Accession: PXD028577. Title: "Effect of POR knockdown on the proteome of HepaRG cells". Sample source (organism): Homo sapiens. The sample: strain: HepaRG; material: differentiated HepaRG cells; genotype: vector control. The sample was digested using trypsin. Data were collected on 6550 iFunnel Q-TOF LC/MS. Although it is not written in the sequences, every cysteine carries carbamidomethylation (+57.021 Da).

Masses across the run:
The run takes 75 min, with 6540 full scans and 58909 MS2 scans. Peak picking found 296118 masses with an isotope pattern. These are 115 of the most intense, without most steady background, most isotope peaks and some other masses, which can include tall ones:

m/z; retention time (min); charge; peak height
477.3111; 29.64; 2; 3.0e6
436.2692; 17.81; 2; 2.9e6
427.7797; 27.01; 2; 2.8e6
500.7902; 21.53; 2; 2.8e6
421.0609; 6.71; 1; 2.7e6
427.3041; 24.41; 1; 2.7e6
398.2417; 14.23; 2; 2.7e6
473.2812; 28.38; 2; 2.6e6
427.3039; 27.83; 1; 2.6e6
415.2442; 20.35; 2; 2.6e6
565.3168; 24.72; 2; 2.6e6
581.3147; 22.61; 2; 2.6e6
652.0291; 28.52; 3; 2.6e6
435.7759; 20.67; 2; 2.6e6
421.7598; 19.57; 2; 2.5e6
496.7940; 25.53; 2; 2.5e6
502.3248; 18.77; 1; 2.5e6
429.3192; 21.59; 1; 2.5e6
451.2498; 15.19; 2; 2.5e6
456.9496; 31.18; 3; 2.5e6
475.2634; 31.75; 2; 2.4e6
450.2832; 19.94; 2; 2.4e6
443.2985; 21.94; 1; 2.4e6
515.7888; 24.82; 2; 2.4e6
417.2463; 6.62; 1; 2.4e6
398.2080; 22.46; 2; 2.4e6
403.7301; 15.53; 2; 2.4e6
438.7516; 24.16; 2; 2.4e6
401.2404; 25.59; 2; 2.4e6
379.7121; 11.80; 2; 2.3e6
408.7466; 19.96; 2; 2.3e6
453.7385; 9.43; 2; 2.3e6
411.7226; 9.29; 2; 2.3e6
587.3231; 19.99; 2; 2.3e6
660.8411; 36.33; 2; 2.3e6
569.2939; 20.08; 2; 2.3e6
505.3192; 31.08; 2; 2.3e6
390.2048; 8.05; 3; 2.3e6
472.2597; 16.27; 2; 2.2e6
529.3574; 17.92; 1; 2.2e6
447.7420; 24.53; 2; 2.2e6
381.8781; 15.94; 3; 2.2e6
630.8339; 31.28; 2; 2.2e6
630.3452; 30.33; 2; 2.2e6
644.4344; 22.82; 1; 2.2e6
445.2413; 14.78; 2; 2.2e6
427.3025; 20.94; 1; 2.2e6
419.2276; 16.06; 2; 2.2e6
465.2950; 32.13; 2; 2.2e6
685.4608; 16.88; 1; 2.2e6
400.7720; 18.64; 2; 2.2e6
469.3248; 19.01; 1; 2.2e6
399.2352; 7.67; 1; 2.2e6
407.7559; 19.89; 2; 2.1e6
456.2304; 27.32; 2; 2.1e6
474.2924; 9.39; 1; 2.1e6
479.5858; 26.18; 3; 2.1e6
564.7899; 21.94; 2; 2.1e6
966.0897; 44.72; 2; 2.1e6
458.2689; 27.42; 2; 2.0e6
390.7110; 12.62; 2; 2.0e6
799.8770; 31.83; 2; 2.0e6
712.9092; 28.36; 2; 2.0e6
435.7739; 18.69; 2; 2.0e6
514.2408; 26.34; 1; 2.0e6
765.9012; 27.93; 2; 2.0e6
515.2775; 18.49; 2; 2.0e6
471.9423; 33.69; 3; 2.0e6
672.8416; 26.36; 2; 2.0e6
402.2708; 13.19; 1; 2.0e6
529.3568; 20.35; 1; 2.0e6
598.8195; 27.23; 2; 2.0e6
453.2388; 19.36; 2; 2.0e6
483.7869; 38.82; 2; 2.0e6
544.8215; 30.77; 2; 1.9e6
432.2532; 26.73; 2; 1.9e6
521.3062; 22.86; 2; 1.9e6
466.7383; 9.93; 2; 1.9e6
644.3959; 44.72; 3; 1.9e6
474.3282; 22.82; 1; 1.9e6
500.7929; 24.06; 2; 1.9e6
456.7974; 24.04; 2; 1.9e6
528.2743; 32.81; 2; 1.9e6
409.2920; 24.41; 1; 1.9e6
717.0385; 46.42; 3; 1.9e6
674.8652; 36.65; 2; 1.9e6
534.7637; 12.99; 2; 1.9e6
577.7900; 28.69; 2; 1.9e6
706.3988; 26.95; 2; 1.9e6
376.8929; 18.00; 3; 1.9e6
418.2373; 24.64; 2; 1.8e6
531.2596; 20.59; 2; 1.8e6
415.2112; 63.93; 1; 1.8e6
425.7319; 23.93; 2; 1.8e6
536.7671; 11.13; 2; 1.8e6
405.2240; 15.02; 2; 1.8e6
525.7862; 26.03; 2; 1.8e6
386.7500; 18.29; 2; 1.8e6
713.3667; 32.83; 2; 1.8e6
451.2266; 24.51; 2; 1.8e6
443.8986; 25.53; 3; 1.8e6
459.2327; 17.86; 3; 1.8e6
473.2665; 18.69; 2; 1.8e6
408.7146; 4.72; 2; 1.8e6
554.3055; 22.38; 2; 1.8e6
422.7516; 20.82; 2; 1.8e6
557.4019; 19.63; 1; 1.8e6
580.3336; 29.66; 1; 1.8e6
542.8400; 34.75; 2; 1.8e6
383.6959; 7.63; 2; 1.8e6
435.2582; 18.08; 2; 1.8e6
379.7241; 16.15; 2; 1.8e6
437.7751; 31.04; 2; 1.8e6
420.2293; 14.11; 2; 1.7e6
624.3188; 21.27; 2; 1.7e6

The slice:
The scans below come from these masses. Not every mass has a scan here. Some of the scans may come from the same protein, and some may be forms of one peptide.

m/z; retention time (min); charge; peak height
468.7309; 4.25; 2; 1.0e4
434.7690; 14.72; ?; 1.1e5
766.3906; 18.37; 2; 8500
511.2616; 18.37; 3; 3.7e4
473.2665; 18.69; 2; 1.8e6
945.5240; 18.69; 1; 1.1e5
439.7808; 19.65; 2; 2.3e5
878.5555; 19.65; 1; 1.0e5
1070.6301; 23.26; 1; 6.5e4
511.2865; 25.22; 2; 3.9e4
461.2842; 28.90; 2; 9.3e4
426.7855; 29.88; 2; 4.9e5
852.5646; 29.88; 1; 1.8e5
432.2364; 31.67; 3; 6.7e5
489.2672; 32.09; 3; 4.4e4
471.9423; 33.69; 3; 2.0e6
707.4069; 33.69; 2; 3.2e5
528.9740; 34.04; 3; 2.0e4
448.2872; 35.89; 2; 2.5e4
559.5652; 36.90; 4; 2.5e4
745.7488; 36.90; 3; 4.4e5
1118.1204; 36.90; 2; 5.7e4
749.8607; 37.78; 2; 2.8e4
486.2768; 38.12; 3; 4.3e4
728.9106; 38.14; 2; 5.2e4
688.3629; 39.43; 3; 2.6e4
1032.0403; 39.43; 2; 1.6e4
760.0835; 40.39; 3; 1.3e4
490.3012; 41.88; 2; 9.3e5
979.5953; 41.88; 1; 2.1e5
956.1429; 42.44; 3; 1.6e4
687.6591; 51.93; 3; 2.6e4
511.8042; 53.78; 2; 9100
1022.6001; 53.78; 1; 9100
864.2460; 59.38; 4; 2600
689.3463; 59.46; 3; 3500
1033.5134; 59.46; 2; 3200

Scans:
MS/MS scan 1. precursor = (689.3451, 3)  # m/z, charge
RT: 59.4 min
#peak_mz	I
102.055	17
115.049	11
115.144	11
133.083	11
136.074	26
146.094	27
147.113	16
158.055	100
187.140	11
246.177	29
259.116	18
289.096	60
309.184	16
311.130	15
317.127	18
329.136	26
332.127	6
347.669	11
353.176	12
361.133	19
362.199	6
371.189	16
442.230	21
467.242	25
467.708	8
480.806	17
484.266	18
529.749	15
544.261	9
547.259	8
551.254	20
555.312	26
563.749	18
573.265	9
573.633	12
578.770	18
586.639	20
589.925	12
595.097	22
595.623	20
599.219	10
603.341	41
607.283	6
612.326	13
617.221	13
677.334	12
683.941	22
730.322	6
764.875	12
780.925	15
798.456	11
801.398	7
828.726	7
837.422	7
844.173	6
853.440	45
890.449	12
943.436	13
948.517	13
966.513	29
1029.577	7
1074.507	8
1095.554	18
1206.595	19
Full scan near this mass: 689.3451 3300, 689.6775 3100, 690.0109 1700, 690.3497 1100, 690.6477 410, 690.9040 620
Top candidate: (carb)-NMAEQIIQEIYSQIQSK
Probability: 90%
Runners-up: nothing close
Source protein: Transketolase (TKT, P29401)
Fragment matches: 147.113: y1, 362.199: y3, 603.341: y5, 853.440: y7, 966.513: y8, 1095.554: y9, 612.326: y10^2, 158.055: b1, 289.096: b2, 730.322: b6, 948.517: y8-H2O, 1206.595: y10-NH3, 780.925: y13-NH3^2, 599.219: b5-H2O, 332.127: int. MAE, 371.189: int. EQI, 442.230: int. AEQI, 102.055: immonium E, 136.074: immonium Y

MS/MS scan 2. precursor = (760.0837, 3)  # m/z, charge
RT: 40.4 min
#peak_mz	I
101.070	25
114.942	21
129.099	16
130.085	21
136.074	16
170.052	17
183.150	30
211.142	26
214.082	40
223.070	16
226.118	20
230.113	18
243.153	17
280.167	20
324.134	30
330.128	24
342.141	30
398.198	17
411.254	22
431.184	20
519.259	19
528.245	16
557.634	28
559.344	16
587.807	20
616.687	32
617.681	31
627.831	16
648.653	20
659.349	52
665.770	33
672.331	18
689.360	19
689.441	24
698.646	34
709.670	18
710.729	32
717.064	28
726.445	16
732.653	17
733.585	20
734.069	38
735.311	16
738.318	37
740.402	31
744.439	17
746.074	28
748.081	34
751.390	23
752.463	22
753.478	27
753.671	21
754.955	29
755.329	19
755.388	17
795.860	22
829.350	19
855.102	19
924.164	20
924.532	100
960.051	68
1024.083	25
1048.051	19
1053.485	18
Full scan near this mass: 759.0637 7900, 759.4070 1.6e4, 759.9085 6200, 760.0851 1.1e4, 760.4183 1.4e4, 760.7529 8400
Top candidate: (carb)-STQAPLIIRPDSGNPLDTVLK
Probability: 40%
Runners-up: nothing close
Source protein: Nicotinamide phosphoribosyltransferase (NAMPT, P43490), if the peptide is right
Fragment matches: 924.532: y17^2, 960.051: y18^2, 1024.083: y19^2, 431.184: b4, 528.245: b5, 130.085: y1-NH3, 214.082: b2-H2O, 342.141: b3-H2O, 101.070: immonium Q

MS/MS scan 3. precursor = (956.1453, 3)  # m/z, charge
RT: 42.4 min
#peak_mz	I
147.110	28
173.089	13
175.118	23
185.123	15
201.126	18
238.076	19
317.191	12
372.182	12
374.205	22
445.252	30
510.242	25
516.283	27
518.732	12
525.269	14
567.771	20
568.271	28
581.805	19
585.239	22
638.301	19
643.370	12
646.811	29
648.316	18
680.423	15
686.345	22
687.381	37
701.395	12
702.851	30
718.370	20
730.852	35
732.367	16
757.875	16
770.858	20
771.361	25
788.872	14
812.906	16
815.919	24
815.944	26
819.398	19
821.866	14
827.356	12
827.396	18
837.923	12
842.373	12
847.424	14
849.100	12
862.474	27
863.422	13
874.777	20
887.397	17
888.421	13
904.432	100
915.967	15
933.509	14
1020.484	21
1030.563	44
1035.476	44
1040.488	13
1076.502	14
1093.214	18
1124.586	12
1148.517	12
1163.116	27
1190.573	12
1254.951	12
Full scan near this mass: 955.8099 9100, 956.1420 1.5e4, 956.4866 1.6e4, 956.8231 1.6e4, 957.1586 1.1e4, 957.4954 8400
Top candidate: VTPGSTCAVFGLGGVGLSVVM(ox)GCKAAGAAR
Probability: 90%
Runners-up: nothing close
Source protein: Alcohol dehydrogenase 1C (ADH1C, P00326) (or a close relative)
Fragment matches: 175.118: y1, 317.191: y3, 445.252: y5, 516.283: y6, 732.367: y15^2, 201.126: b2, 1020.484: b10, 1190.573: b12, 525.269: b6-H2O

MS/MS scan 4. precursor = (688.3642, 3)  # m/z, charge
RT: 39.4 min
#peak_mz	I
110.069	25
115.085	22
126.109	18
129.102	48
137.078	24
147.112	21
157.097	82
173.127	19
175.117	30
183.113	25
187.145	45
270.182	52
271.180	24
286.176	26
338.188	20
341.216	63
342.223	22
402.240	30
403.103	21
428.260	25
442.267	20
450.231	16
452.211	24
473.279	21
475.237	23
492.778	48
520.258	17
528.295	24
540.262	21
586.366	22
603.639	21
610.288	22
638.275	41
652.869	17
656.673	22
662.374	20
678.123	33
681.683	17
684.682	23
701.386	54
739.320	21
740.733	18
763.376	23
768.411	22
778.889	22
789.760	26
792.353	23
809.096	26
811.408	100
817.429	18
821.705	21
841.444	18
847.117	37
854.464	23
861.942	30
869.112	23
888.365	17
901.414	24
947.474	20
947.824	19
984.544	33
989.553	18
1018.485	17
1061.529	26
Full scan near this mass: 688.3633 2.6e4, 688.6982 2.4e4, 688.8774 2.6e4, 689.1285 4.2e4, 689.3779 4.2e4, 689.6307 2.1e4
Top candidate: (carb)-ILATPPQEDAPSVDIANIR
Probability: 90%
Runners-up: nothing close
Source protein: Transketolase (TKT, P29401)
Fragment matches: 175.117: y1, 402.240: y3, 473.279: y4, 586.366: y5, 701.386: y6, 984.544: y9, 492.778: y9^2, 528.295: y10^2, 811.408: y15^2, 861.942: y16^2, 157.097: b1, 270.182: b2, 341.216: b3, 442.267: b4, 271.180: y2-NH3, 1061.529: b10-H2O, 129.102: a1, 286.176: int. LAT, 452.211: int. PPQE, 638.275: int. PPQEDA

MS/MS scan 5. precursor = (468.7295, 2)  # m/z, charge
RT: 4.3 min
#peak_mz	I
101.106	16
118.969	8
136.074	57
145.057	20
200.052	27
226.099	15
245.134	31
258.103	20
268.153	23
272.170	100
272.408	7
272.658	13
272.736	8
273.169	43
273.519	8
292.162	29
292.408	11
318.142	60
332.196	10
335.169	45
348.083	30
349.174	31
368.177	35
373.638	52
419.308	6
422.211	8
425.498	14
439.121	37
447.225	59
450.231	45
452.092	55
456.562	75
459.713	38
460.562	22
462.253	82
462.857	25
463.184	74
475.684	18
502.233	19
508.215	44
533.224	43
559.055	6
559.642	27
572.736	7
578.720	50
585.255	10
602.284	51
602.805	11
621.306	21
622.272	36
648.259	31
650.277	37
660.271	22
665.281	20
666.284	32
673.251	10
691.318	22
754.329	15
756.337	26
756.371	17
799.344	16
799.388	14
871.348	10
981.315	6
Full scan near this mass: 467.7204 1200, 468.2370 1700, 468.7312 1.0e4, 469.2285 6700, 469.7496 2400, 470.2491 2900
Top candidate: YK(carb)SQDPR
Probability: 60%
Runners-up: (carb)-YKSQDPR, probability 15%
Localization is not certain.
Source protein: Transketolase (TKT, P29401), if the peptide is right
Fragment matches, taking the likeliest candidate: 272.170: y2, 602.284: y5, 335.169: b2, 665.281: b5, 585.255: y5-NH3, 318.142: b2-NH3, 648.259: b5-NH3, 136.074: immonium Y

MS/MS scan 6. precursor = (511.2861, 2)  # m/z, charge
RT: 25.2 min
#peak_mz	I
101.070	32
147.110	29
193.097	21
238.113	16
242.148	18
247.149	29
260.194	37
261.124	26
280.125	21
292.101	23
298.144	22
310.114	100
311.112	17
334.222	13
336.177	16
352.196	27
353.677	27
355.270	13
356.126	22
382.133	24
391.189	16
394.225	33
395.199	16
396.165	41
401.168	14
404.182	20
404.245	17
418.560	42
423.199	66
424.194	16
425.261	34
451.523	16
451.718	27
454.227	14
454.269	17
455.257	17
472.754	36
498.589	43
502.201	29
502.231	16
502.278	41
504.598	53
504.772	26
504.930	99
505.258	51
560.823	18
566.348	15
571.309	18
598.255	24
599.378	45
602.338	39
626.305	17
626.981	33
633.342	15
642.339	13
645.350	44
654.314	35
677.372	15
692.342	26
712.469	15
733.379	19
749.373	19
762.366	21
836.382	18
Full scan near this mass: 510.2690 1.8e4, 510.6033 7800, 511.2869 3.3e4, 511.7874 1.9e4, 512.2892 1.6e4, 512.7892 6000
Top candidate: DGHLPIEIK
Probability: 98%
Runners-up: nothing close
Source protein: Nicotinamide phosphoribosyltransferase (NAMPT, P43490)
Fragment matches: 147.110: y1, 260.194: y2, 599.378: y5, 712.469: y6, 425.261: y7^2, 310.114: b3, 423.199: b4, 633.342: b6, 762.366: b7, 292.101: b3-H2O, 502.231: b5-H2O, 502.278: precursor-H2O^2

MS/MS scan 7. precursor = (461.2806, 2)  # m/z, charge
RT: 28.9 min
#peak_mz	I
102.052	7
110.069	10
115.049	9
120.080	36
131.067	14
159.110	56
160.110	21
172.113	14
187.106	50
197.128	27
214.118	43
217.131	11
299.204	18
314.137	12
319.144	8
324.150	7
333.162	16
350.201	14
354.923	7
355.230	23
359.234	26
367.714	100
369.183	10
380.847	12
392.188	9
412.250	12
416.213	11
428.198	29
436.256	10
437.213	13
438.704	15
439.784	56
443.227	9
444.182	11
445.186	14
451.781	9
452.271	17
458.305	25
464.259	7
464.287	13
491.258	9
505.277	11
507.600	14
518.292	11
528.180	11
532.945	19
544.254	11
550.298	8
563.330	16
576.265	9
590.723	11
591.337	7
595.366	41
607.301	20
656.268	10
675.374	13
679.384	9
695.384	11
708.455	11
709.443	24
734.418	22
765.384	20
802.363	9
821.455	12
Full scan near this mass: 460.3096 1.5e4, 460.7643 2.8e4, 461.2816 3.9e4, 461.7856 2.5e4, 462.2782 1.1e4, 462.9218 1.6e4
Top candidate: (carb)-AVLHVALR
Probability: 80%
Runners-up: nothing close
Source protein: Glucose-6-phosphate isomerase (GPI, P06744), if the peptide is right
Fragment matches: 359.234: y3, 458.305: y4, 595.366: y5, 708.455: y6, 115.049: b1, 214.118: b2, 464.259: b4, 563.330: b5, 299.204: a3, 452.271: precursor-H2O^2, 110.069: immonium H

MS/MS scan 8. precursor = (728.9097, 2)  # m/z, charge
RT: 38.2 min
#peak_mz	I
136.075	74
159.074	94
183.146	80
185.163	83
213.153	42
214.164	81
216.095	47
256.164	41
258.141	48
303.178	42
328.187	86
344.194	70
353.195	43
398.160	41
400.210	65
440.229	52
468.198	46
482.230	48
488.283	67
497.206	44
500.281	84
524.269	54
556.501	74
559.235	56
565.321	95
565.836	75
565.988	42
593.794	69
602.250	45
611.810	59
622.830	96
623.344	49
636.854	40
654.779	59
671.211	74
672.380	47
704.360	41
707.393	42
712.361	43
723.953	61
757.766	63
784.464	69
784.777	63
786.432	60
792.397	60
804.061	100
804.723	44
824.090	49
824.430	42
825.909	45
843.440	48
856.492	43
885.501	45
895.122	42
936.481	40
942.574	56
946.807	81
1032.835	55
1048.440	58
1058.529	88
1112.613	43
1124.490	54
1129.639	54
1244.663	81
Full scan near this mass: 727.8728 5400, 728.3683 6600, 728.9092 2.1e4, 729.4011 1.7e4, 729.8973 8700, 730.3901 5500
Top candidate: VLDPFTIK(carb)PLDR
Probability: 90%
Runners-up: nothing close
Source protein: Transketolase (TKT, P29401)
Fragment matches: 500.281: y4, 784.464: y6, 885.501: y7, 1129.639: y9, 565.321: y9^2, 1244.663: y10, 622.830: y10^2, 328.187: b3, 786.432: b7, 1112.613: y9-NH3, 185.163: a2

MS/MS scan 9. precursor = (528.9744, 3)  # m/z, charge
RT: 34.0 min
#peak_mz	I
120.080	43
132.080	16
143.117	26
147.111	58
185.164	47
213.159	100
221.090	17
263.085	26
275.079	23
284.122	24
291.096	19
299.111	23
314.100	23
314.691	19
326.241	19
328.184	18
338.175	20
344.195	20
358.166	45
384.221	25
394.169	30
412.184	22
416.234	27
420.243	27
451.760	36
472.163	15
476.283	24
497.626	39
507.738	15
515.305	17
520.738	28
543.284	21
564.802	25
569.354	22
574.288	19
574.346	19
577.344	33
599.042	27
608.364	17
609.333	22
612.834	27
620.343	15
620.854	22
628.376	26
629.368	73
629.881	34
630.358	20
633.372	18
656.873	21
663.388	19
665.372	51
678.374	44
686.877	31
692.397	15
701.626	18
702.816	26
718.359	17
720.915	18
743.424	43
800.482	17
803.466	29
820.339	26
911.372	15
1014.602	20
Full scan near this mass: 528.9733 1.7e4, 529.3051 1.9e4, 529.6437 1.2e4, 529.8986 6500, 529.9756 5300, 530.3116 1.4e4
Top candidate: VLDPFTIK(carb)PLDRK
Probability: 30%
Runners-up: nothing close
Source protein: Transketolase (TKT, P29401), if the peptide is right
Fragment matches: 147.111: y1, 628.376: y5, 314.691: y5^2, 629.368: y10^2, 686.877: y11^2, 743.424: y12^2, 213.159: b2, 328.184: b3, 620.854: y10-NH3^2, 678.374: y11-NH3^2, 185.164: a2, 630.358: int. PFTIK(carb), 120.080: immonium F

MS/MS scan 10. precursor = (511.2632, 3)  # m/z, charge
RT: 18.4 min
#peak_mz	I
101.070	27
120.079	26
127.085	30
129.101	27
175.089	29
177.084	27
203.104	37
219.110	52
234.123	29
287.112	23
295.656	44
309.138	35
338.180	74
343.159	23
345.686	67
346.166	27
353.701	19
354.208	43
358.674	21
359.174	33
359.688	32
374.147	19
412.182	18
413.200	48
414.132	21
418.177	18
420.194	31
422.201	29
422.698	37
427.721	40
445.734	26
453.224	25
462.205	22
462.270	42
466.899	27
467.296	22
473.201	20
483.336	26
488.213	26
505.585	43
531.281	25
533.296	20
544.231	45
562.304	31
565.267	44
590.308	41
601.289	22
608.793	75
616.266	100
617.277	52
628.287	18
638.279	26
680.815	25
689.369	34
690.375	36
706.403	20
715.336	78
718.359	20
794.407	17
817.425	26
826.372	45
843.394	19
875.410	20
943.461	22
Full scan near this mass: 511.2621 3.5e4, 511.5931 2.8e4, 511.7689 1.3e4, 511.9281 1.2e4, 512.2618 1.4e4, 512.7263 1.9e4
Top candidate: VPHNAAVQVYDYR
Probability: 90%
Runners-up: nothing close
Source protein: Major vault protein (MVP, Q14764)
Fragment matches: 338.180: y2, 616.266: y4, 715.336: y5, 843.394: y6, 422.201: y6^2, 295.656: b6^2, 689.369: b7, 817.425: b8, 826.372: y6-NH3, 413.200: y6-H2O^2, 531.281: b10-H2O^2, 505.585: precursor-NH3^3, 420.194: int. PHNA, 101.070: immonium Q

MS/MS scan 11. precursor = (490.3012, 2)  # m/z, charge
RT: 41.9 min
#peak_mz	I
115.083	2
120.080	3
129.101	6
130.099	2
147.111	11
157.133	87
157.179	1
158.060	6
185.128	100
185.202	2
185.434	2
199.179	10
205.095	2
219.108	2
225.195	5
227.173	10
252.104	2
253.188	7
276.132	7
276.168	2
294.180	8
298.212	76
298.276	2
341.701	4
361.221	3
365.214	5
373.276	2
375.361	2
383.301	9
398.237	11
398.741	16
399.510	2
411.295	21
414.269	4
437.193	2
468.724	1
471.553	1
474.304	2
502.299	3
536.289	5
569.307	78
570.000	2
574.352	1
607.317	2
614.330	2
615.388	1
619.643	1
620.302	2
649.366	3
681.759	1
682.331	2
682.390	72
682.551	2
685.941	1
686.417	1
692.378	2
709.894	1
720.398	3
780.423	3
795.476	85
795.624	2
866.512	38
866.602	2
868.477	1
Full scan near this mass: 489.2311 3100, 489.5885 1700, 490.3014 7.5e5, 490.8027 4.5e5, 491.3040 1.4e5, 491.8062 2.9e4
Top candidate: IAILGFAFK
Probability: 99%
Runners-up: nothing close
Source protein: UDP-glucose 6-dehydrogenase (UGDH, O60701)
Fragment matches: 147.111: y1, 294.180: y2, 365.214: y3, 569.307: y5, 682.390: y6, 341.701: y6^2, 795.476: y7, 398.237: y7^2, 866.512: y8, 185.128: b2, 298.212: b3, 411.295: b4, 615.388: b6, 686.417: b7, 129.101: y1-H2O, 276.168: y2-H2O, 157.133: a2, 383.301: a4, 199.179: int. IL-CO, 205.095: int. GF, 227.173: int. IL, 276.132: int. GFA, 120.080: immonium F

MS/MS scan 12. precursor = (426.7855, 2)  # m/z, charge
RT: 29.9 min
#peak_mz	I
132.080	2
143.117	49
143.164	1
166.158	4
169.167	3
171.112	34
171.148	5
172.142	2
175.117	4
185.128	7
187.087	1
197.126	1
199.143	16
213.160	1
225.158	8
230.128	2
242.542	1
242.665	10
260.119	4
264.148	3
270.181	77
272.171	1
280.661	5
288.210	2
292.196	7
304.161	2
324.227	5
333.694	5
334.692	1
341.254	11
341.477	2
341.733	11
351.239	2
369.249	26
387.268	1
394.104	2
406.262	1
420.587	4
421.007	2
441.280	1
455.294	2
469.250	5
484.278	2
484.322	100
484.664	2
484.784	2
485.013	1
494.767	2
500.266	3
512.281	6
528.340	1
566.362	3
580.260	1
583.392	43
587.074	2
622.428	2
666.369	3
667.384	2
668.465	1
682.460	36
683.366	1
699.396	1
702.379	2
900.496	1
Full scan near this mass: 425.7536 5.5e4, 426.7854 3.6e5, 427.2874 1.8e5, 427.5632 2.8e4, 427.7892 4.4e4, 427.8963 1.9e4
Top candidate: GLVVPVIR
Probability: 98%
Runners-up: nothing close
Source protein: Dihydrolipoyllysine-residue succinyltransferase component of 2-oxoglutarate dehydrogenase complex, mitochondrial (DLST, P36957)
Fragment matches: 175.117: y1, 387.268: y3, 484.322: y4, 242.665: y4^2, 583.392: y5, 292.196: y5^2, 682.460: y6, 341.733: y6^2, 171.112: b2, 270.181: b3, 369.249: b4, 566.362: y5-NH3, 351.239: b4-H2O, 143.117: a2, 341.254: a4, 171.148: int. VV-CO, 197.126: int. VP, 199.143: int. VV, 213.160: int. LV

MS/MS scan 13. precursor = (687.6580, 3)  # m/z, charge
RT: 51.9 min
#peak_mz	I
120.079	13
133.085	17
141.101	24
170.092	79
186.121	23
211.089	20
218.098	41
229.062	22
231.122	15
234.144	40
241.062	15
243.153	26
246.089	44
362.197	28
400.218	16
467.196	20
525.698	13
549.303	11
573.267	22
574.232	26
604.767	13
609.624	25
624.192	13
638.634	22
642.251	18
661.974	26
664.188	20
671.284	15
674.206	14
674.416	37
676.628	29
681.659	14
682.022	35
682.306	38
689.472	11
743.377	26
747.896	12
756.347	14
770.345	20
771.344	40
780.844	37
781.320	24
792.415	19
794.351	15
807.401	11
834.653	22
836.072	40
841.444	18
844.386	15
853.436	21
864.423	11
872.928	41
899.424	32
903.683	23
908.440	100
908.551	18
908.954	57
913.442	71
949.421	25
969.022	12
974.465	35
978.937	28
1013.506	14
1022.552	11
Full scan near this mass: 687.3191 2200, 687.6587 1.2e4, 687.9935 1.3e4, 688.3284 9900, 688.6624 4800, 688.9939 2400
Top candidate: unidentified

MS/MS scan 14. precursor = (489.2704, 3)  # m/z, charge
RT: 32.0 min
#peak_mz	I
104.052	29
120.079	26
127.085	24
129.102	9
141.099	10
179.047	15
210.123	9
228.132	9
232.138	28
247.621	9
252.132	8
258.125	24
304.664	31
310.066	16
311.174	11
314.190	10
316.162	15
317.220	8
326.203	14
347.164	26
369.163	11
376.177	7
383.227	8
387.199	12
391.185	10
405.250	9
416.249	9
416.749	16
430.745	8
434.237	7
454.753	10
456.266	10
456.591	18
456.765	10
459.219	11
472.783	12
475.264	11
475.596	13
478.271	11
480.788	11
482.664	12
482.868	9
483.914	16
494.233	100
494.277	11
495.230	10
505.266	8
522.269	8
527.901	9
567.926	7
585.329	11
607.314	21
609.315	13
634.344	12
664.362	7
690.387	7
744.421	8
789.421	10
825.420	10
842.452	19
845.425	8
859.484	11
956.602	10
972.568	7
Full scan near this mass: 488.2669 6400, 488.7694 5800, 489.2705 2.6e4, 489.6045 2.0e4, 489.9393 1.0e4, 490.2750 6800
Top candidate: KMLK(carb)PAFIFDGR
Probability: 20%
Runners-up: K(carb)MLKPAFIFDGR, probability 15%
Localization is not certain.
Source protein: UDP-glucose 6-dehydrogenase (UGDH, O60701), if the peptide is right
Fragment matches, taking the likeliest candidate: 232.138: y2, 347.164: y3, 494.233: y4, 247.621: y4^2, 607.314: y5, 825.420: y7, 859.484: b7, 972.568: b8, 842.452: b7-NH3, 478.271: b8-NH3^2, 609.315: b10-NH3^2, 316.162: int. PAF, 104.052: immonium M, 120.079: immonium F

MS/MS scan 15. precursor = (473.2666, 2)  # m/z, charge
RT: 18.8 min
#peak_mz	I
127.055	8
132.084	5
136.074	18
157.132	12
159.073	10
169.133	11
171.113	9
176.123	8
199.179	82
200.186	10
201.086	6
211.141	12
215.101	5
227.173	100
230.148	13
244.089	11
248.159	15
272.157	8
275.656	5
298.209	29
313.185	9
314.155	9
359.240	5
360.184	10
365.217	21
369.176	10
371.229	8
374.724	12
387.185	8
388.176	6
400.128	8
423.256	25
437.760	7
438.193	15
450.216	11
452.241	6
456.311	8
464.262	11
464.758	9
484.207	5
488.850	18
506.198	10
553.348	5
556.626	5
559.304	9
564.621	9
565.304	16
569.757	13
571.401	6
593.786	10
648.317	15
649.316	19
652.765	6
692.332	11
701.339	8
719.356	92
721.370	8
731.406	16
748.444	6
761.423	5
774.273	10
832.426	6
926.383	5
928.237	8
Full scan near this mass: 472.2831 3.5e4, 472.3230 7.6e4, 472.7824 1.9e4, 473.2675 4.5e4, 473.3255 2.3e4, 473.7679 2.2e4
Top candidate: IIALDGDTK
Probability: 90%
Runners-up: nothing close
Source protein: Transketolase (TKT, P29401)
Fragment matches: 248.159: y2, 648.317: y6, 719.356: y7, 360.184: y7^2, 832.426: y8, 227.173: b2, 298.209: b3, 230.148: y2-H2O, 701.339: y7-H2O, 199.179: a2, 464.262: precursor-H2O^2, 464.758: precursor-NH3^2

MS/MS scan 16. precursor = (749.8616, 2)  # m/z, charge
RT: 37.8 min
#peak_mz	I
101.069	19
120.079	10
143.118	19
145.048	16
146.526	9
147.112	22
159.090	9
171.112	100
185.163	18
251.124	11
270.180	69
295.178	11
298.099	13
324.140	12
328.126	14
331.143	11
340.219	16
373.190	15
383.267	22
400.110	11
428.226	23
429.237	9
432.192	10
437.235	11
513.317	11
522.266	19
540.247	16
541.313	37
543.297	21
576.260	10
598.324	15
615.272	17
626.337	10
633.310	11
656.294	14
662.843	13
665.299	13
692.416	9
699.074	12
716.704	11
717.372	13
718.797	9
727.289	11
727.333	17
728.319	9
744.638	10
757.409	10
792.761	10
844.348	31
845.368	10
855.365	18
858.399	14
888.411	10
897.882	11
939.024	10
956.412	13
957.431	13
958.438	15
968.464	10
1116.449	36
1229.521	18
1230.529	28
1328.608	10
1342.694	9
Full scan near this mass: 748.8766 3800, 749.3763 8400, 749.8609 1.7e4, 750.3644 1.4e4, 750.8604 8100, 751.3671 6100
Top candidate: AVVICTEWDMFK
Probability: 90%
Runners-up: nothing close
Source protein: UDP-glucose 6-dehydrogenase (UGDH, O60701)
Fragment matches: 147.112: y1, 540.247: y4, 855.365: y6, 956.412: y7, 1116.449: y8, 1229.521: y9, 615.272: y9^2, 1328.608: y10, 171.112: b2, 270.180: b3, 383.267: b4, 543.297: b5, 656.294: y10-NH3^2, 626.337: b6-H2O, 143.118: a2, 373.190: int. VIC, 120.079: immonium F, 159.090: immonium W

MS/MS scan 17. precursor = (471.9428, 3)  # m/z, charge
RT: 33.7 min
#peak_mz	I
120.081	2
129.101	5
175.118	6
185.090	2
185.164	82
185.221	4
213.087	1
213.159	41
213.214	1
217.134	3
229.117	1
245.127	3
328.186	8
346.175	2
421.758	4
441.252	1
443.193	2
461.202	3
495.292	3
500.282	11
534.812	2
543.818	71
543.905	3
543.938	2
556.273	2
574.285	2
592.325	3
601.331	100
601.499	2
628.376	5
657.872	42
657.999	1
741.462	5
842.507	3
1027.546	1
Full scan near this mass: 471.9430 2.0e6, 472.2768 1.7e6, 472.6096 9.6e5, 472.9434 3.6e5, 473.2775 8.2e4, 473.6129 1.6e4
Relative to scan 8, this peptide measures about 43.00 Da lighter. Shared peaks include that scan's b3 and y4. Shifted by that mass, divided by the ion's charge: that scan's y6 to 741.462, y7 to 842.507, y9^2 to 543.818, y10^2 to 601.331.
Top candidate: VLDPFTIKPLDR
Probability: 99%
Runners-up: nothing close
Source protein: Transketolase (TKT, P29401)
Fragment matches: 175.118: y1, 500.282: y4, 628.376: y5, 741.462: y6, 842.507: y7, 421.758: y7^2, 495.292: y8^2, 543.818: y9^2, 601.331: y10^2, 657.872: y11^2, 213.159: b2, 328.186: b3, 534.812: y9-H2O^2, 592.325: y10-H2O^2, 185.164: a2, 185.090: int. DP-CO, 213.087: int. DP, 217.134: int. PF-CO, 229.117: int. LD, 245.127: int. PF, 346.175: int. PFT, 461.202: int. DPFT, 120.081: immonium F

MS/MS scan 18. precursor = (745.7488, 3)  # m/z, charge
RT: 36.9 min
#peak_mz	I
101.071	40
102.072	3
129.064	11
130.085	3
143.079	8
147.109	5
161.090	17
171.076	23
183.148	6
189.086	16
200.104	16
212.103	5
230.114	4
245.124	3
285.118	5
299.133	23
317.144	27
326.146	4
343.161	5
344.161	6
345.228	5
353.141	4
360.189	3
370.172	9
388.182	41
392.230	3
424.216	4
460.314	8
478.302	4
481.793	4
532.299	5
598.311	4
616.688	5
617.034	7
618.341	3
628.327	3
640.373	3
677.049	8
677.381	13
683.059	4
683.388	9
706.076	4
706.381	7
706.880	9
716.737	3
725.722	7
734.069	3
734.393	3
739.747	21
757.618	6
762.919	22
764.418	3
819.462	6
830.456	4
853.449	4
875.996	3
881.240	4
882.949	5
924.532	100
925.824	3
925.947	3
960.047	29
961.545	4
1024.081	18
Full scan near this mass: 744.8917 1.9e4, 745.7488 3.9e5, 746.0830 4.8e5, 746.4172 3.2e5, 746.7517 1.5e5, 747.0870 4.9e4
Top candidate: STQAPLIIRPDSGNPLDTVLK
Probability: 90%
Runners-up: nothing close
Source protein: Nicotinamide phosphoribosyltransferase (NAMPT, P43490)
Fragment matches: 460.314: y4, 628.327: y12^2, 706.381: y13^2, 762.919: y14^2, 819.462: y15^2, 875.996: y16^2, 924.532: y17^2, 960.047: y18^2, 1024.081: y19^2, 716.737: y20^3, 189.086: b2, 317.144: b3, 388.182: b4, 598.311: b6, 130.085: y1-NH3, 171.076: b2-H2O, 299.133: b3-H2O, 370.172: b4-H2O, 481.793: b9-H2O^2, 161.090: a2, 360.189: a4, 739.747: precursor-H2O^3, 200.104: int. QA, 212.103: int. NP, 230.114: int. TQ, 101.071: immonium Q, 706.880: y13^2 isotope

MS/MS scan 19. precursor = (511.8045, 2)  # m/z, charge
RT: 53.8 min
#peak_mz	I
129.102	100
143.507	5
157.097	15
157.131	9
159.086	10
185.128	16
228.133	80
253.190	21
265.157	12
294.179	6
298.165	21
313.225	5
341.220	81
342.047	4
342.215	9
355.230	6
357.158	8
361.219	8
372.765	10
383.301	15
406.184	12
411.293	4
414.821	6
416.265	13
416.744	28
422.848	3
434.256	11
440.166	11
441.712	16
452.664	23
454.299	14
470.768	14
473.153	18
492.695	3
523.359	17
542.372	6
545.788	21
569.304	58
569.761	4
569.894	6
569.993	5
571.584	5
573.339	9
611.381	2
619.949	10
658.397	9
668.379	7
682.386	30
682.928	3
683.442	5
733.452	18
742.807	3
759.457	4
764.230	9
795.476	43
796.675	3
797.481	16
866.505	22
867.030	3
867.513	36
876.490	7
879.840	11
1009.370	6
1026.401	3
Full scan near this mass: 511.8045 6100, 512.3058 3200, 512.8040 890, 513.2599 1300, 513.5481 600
Compared with scan 11, this peptide measures about 43.01 Da heavier. The peaks in common include that scan's y2, y5, y6, y7 and y8. Shifted by that mass: scan 11's b2 to 228.133, b3 to 341.220, b4 to 454.299, b6 to 658.397.
Top candidate: (carb)-IAILGFAFK
Probability: 90%
Runners-up: nothing close
Source protein: UDP-glucose 6-dehydrogenase (UGDH, O60701)
Fragment matches: 294.179: y2, 569.304: y5, 682.386: y6, 795.476: y7, 866.505: y8, 157.097: b1, 228.133: b2, 341.220: b3, 454.299: b4, 658.397: b6, 876.490: b8, 129.102: a1, 313.225: a3, 157.131: int. AI-CO, 185.128: int. AI, 355.230: int. AILG

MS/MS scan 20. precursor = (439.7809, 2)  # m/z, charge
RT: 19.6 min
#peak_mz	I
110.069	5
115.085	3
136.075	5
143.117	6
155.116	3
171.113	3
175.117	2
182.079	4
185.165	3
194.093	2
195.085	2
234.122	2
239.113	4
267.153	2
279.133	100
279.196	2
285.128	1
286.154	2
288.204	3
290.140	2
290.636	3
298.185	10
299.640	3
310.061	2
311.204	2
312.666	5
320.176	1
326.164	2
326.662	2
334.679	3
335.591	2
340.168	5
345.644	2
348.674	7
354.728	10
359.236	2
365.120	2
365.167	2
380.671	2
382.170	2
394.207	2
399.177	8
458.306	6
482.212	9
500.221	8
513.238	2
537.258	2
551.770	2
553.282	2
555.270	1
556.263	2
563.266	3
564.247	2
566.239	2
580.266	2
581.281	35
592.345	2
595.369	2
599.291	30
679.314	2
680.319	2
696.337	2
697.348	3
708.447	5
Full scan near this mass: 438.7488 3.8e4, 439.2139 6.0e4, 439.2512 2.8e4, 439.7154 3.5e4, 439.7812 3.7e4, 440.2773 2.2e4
Top candidate: AVLHVALR
Probability: 90%
Runners-up: nothing close
Source protein: Glucose-6-phosphate isomerase (GPI, P06744)
Fragment matches: 175.117: y1, 288.204: y2, 359.236: y3, 458.306: y4, 595.369: y5, 298.185: y5^2, 708.447: y6, 354.728: y6^2, 171.113: b2, 143.117: a2, 110.069: immonium H

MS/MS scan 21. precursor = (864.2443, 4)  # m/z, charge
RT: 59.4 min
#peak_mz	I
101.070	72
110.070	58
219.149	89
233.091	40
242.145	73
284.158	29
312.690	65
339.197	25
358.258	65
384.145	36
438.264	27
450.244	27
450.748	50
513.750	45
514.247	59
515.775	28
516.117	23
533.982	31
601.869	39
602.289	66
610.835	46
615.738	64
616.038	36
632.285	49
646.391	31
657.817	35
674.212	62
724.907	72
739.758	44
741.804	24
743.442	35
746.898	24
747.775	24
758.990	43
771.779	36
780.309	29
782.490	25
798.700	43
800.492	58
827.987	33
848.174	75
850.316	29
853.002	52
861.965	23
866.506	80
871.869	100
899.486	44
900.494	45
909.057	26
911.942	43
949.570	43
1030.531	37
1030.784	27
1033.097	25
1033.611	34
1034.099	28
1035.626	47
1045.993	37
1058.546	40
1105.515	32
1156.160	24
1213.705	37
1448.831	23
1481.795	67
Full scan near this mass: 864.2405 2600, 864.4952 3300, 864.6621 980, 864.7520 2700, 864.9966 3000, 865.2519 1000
Top candidate: VFPPNLERPTLAIIGLIQPLGAIMPISELQGR
Probability: 60%
Runners-up: nothing close
Source protein: Flavin-containing monooxygenase 5 (FMO5, P49326), if the peptide is right
Fragment matches: 899.486: y8, 450.244: y8^2, 1030.531: y9, 515.775: y9^2, 1481.795: y14, 861.965: y16^2, 1448.831: b13, 724.907: b13^2, 866.506: b16^2, 1035.626: b19^2, 1156.160: b22^2, 219.149: a2, 339.197: int. IQP, 101.070: immonium Q, 900.494: y8 isotope

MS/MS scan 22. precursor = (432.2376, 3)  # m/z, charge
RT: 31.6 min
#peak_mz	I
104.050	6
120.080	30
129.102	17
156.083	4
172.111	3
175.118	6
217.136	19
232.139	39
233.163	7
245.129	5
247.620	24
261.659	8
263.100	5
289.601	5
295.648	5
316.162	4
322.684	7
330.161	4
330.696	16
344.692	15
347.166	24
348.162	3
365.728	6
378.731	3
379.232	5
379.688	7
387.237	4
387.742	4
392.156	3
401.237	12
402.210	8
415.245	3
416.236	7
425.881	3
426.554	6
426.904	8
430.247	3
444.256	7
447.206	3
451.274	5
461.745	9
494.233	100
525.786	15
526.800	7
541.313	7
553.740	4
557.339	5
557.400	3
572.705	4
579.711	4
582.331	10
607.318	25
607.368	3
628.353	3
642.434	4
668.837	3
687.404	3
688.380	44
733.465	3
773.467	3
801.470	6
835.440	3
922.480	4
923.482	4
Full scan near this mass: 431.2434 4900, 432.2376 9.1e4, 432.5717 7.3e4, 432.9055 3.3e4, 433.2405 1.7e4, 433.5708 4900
Top candidate: MLKPAFIFDGR
Probability: 99%
Runners-up: nothing close
Source protein: UDP-glucose 6-dehydrogenase (UGDH, O60701)
Fragment matches: 175.118: y1, 232.139: y2, 347.166: y3, 494.233: y4, 247.620: y4^2, 607.318: y5, 922.480: y8, 461.745: y8^2, 525.786: y9^2, 582.331: y10^2, 245.129: b2, 541.313: b5, 688.380: b6, 344.692: b6^2, 801.470: b7, 401.237: b7^2, 295.648: y5-NH3^2, 217.136: a2, 773.467: a7, 426.554: precursor-NH3^3, 263.100: int. FD, 316.162: int. PAF, 444.256: int. KPAF, 104.050: immonium M, 120.080: immonium F, 923.482: y8 isotope

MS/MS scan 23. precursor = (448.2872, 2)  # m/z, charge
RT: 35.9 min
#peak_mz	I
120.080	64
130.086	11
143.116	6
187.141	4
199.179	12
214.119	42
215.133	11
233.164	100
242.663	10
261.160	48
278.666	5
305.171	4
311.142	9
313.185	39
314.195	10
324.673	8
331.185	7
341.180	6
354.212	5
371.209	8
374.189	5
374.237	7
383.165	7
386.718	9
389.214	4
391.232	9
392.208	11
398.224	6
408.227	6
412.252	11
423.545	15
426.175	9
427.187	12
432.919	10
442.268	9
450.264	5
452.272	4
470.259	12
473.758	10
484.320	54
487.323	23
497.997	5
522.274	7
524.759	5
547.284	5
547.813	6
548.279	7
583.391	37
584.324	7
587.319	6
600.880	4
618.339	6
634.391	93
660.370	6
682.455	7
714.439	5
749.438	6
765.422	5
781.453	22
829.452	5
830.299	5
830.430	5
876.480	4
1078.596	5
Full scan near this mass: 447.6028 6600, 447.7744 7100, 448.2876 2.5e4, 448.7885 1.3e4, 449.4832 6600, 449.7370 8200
Top candidate: none found

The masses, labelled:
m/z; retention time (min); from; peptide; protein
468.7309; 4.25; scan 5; YK(carb)SQDPR (uncertain); TKT, if the peptide is right
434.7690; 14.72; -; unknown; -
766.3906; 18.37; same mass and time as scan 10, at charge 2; VPHNAAVQVYDYR; MVP
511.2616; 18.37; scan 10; VPHNAAVQVYDYR; MVP
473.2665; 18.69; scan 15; IIALDGDTK; TKT
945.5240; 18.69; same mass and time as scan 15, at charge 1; IIALDGDTK; TKT
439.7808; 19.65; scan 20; AVLHVALR; GPI
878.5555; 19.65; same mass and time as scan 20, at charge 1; AVLHVALR; GPI
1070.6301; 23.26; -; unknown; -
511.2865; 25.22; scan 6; DGHLPIEIK; NAMPT
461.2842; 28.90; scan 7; (carb)-AVLHVALR (uncertain); GPI, if the peptide is right
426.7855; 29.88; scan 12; GLVVPVIR; DLST
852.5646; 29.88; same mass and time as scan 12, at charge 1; GLVVPVIR; DLST
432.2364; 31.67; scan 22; MLKPAFIFDGR; UGDH
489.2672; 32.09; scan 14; KMLK(carb)PAFIFDGR (only a guess); UGDH, if the peptide is right
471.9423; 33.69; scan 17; VLDPFTIKPLDR; TKT
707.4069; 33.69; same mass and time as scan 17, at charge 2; VLDPFTIKPLDR; TKT
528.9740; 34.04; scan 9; VLDPFTIK(carb)PLDRK (only a guess); TKT, if the peptide is right
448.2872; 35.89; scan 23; unknown; -
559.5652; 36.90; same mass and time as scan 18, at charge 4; STQAPLIIRPDSGNPLDTVLK; NAMPT
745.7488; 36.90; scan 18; STQAPLIIRPDSGNPLDTVLK; NAMPT
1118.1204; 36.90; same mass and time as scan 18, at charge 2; STQAPLIIRPDSGNPLDTVLK; NAMPT
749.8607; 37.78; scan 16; AVVICTEWDMFK; UGDH
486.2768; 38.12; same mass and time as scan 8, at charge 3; VLDPFTIK(carb)PLDR; TKT
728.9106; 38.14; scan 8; VLDPFTIK(carb)PLDR; TKT
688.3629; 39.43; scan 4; (carb)-ILATPPQEDAPSVDIANIR; TKT
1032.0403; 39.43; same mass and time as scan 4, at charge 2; (carb)-ILATPPQEDAPSVDIANIR; TKT
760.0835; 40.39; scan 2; (carb)-STQAPLIIRPDSGNPLDTVLK (only a guess); NAMPT, if the peptide is right
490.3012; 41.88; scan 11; IAILGFAFK; UGDH
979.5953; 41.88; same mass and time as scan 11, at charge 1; IAILGFAFK; UGDH
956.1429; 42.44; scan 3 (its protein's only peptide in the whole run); VTPGSTCAVFGLGGVGLSVVM(ox)GCKAAGAAR; ADH1C (or a close relative) (rests on one peptide)
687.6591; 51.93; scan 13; unknown; -
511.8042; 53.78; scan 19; (carb)-IAILGFAFK; UGDH
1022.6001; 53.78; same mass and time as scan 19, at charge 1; (carb)-IAILGFAFK; UGDH
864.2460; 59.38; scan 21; VFPPNLERPTLAIIGLIQPLGAIMPISELQGR (uncertain); FMO5, if the peptide is right
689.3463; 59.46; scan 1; (carb)-NMAEQIIQEIYSQIQSK; TKT
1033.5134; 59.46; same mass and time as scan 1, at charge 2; (carb)-NMAEQIIQEIYSQIQSK; TKT

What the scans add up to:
- Scans 1, 4, 8, 15 and 17: 4 peptides of Transketolase (TKT, P29401). These scans cover residues 265-281, 284-302, 335-343 and 531-542 of its 623 residues. Scans 5 and 9 may belong here too.
- Scans 6 and 18: 2 peptides of Nicotinamide phosphoribosyltransferase (NAMPT, P43490). These scans cover residues 109-117 and 303-323 of its 491 residues. Scan 2 may belong here too.
- Scans 11, 16, 19 and 22: 3 peptides of UDP-glucose 6-dehydrogenase (UGDH, O60701). These scans cover residues 331-339, 410-421 and 432-442 of its 494 residues. Scan 14 may belong here too.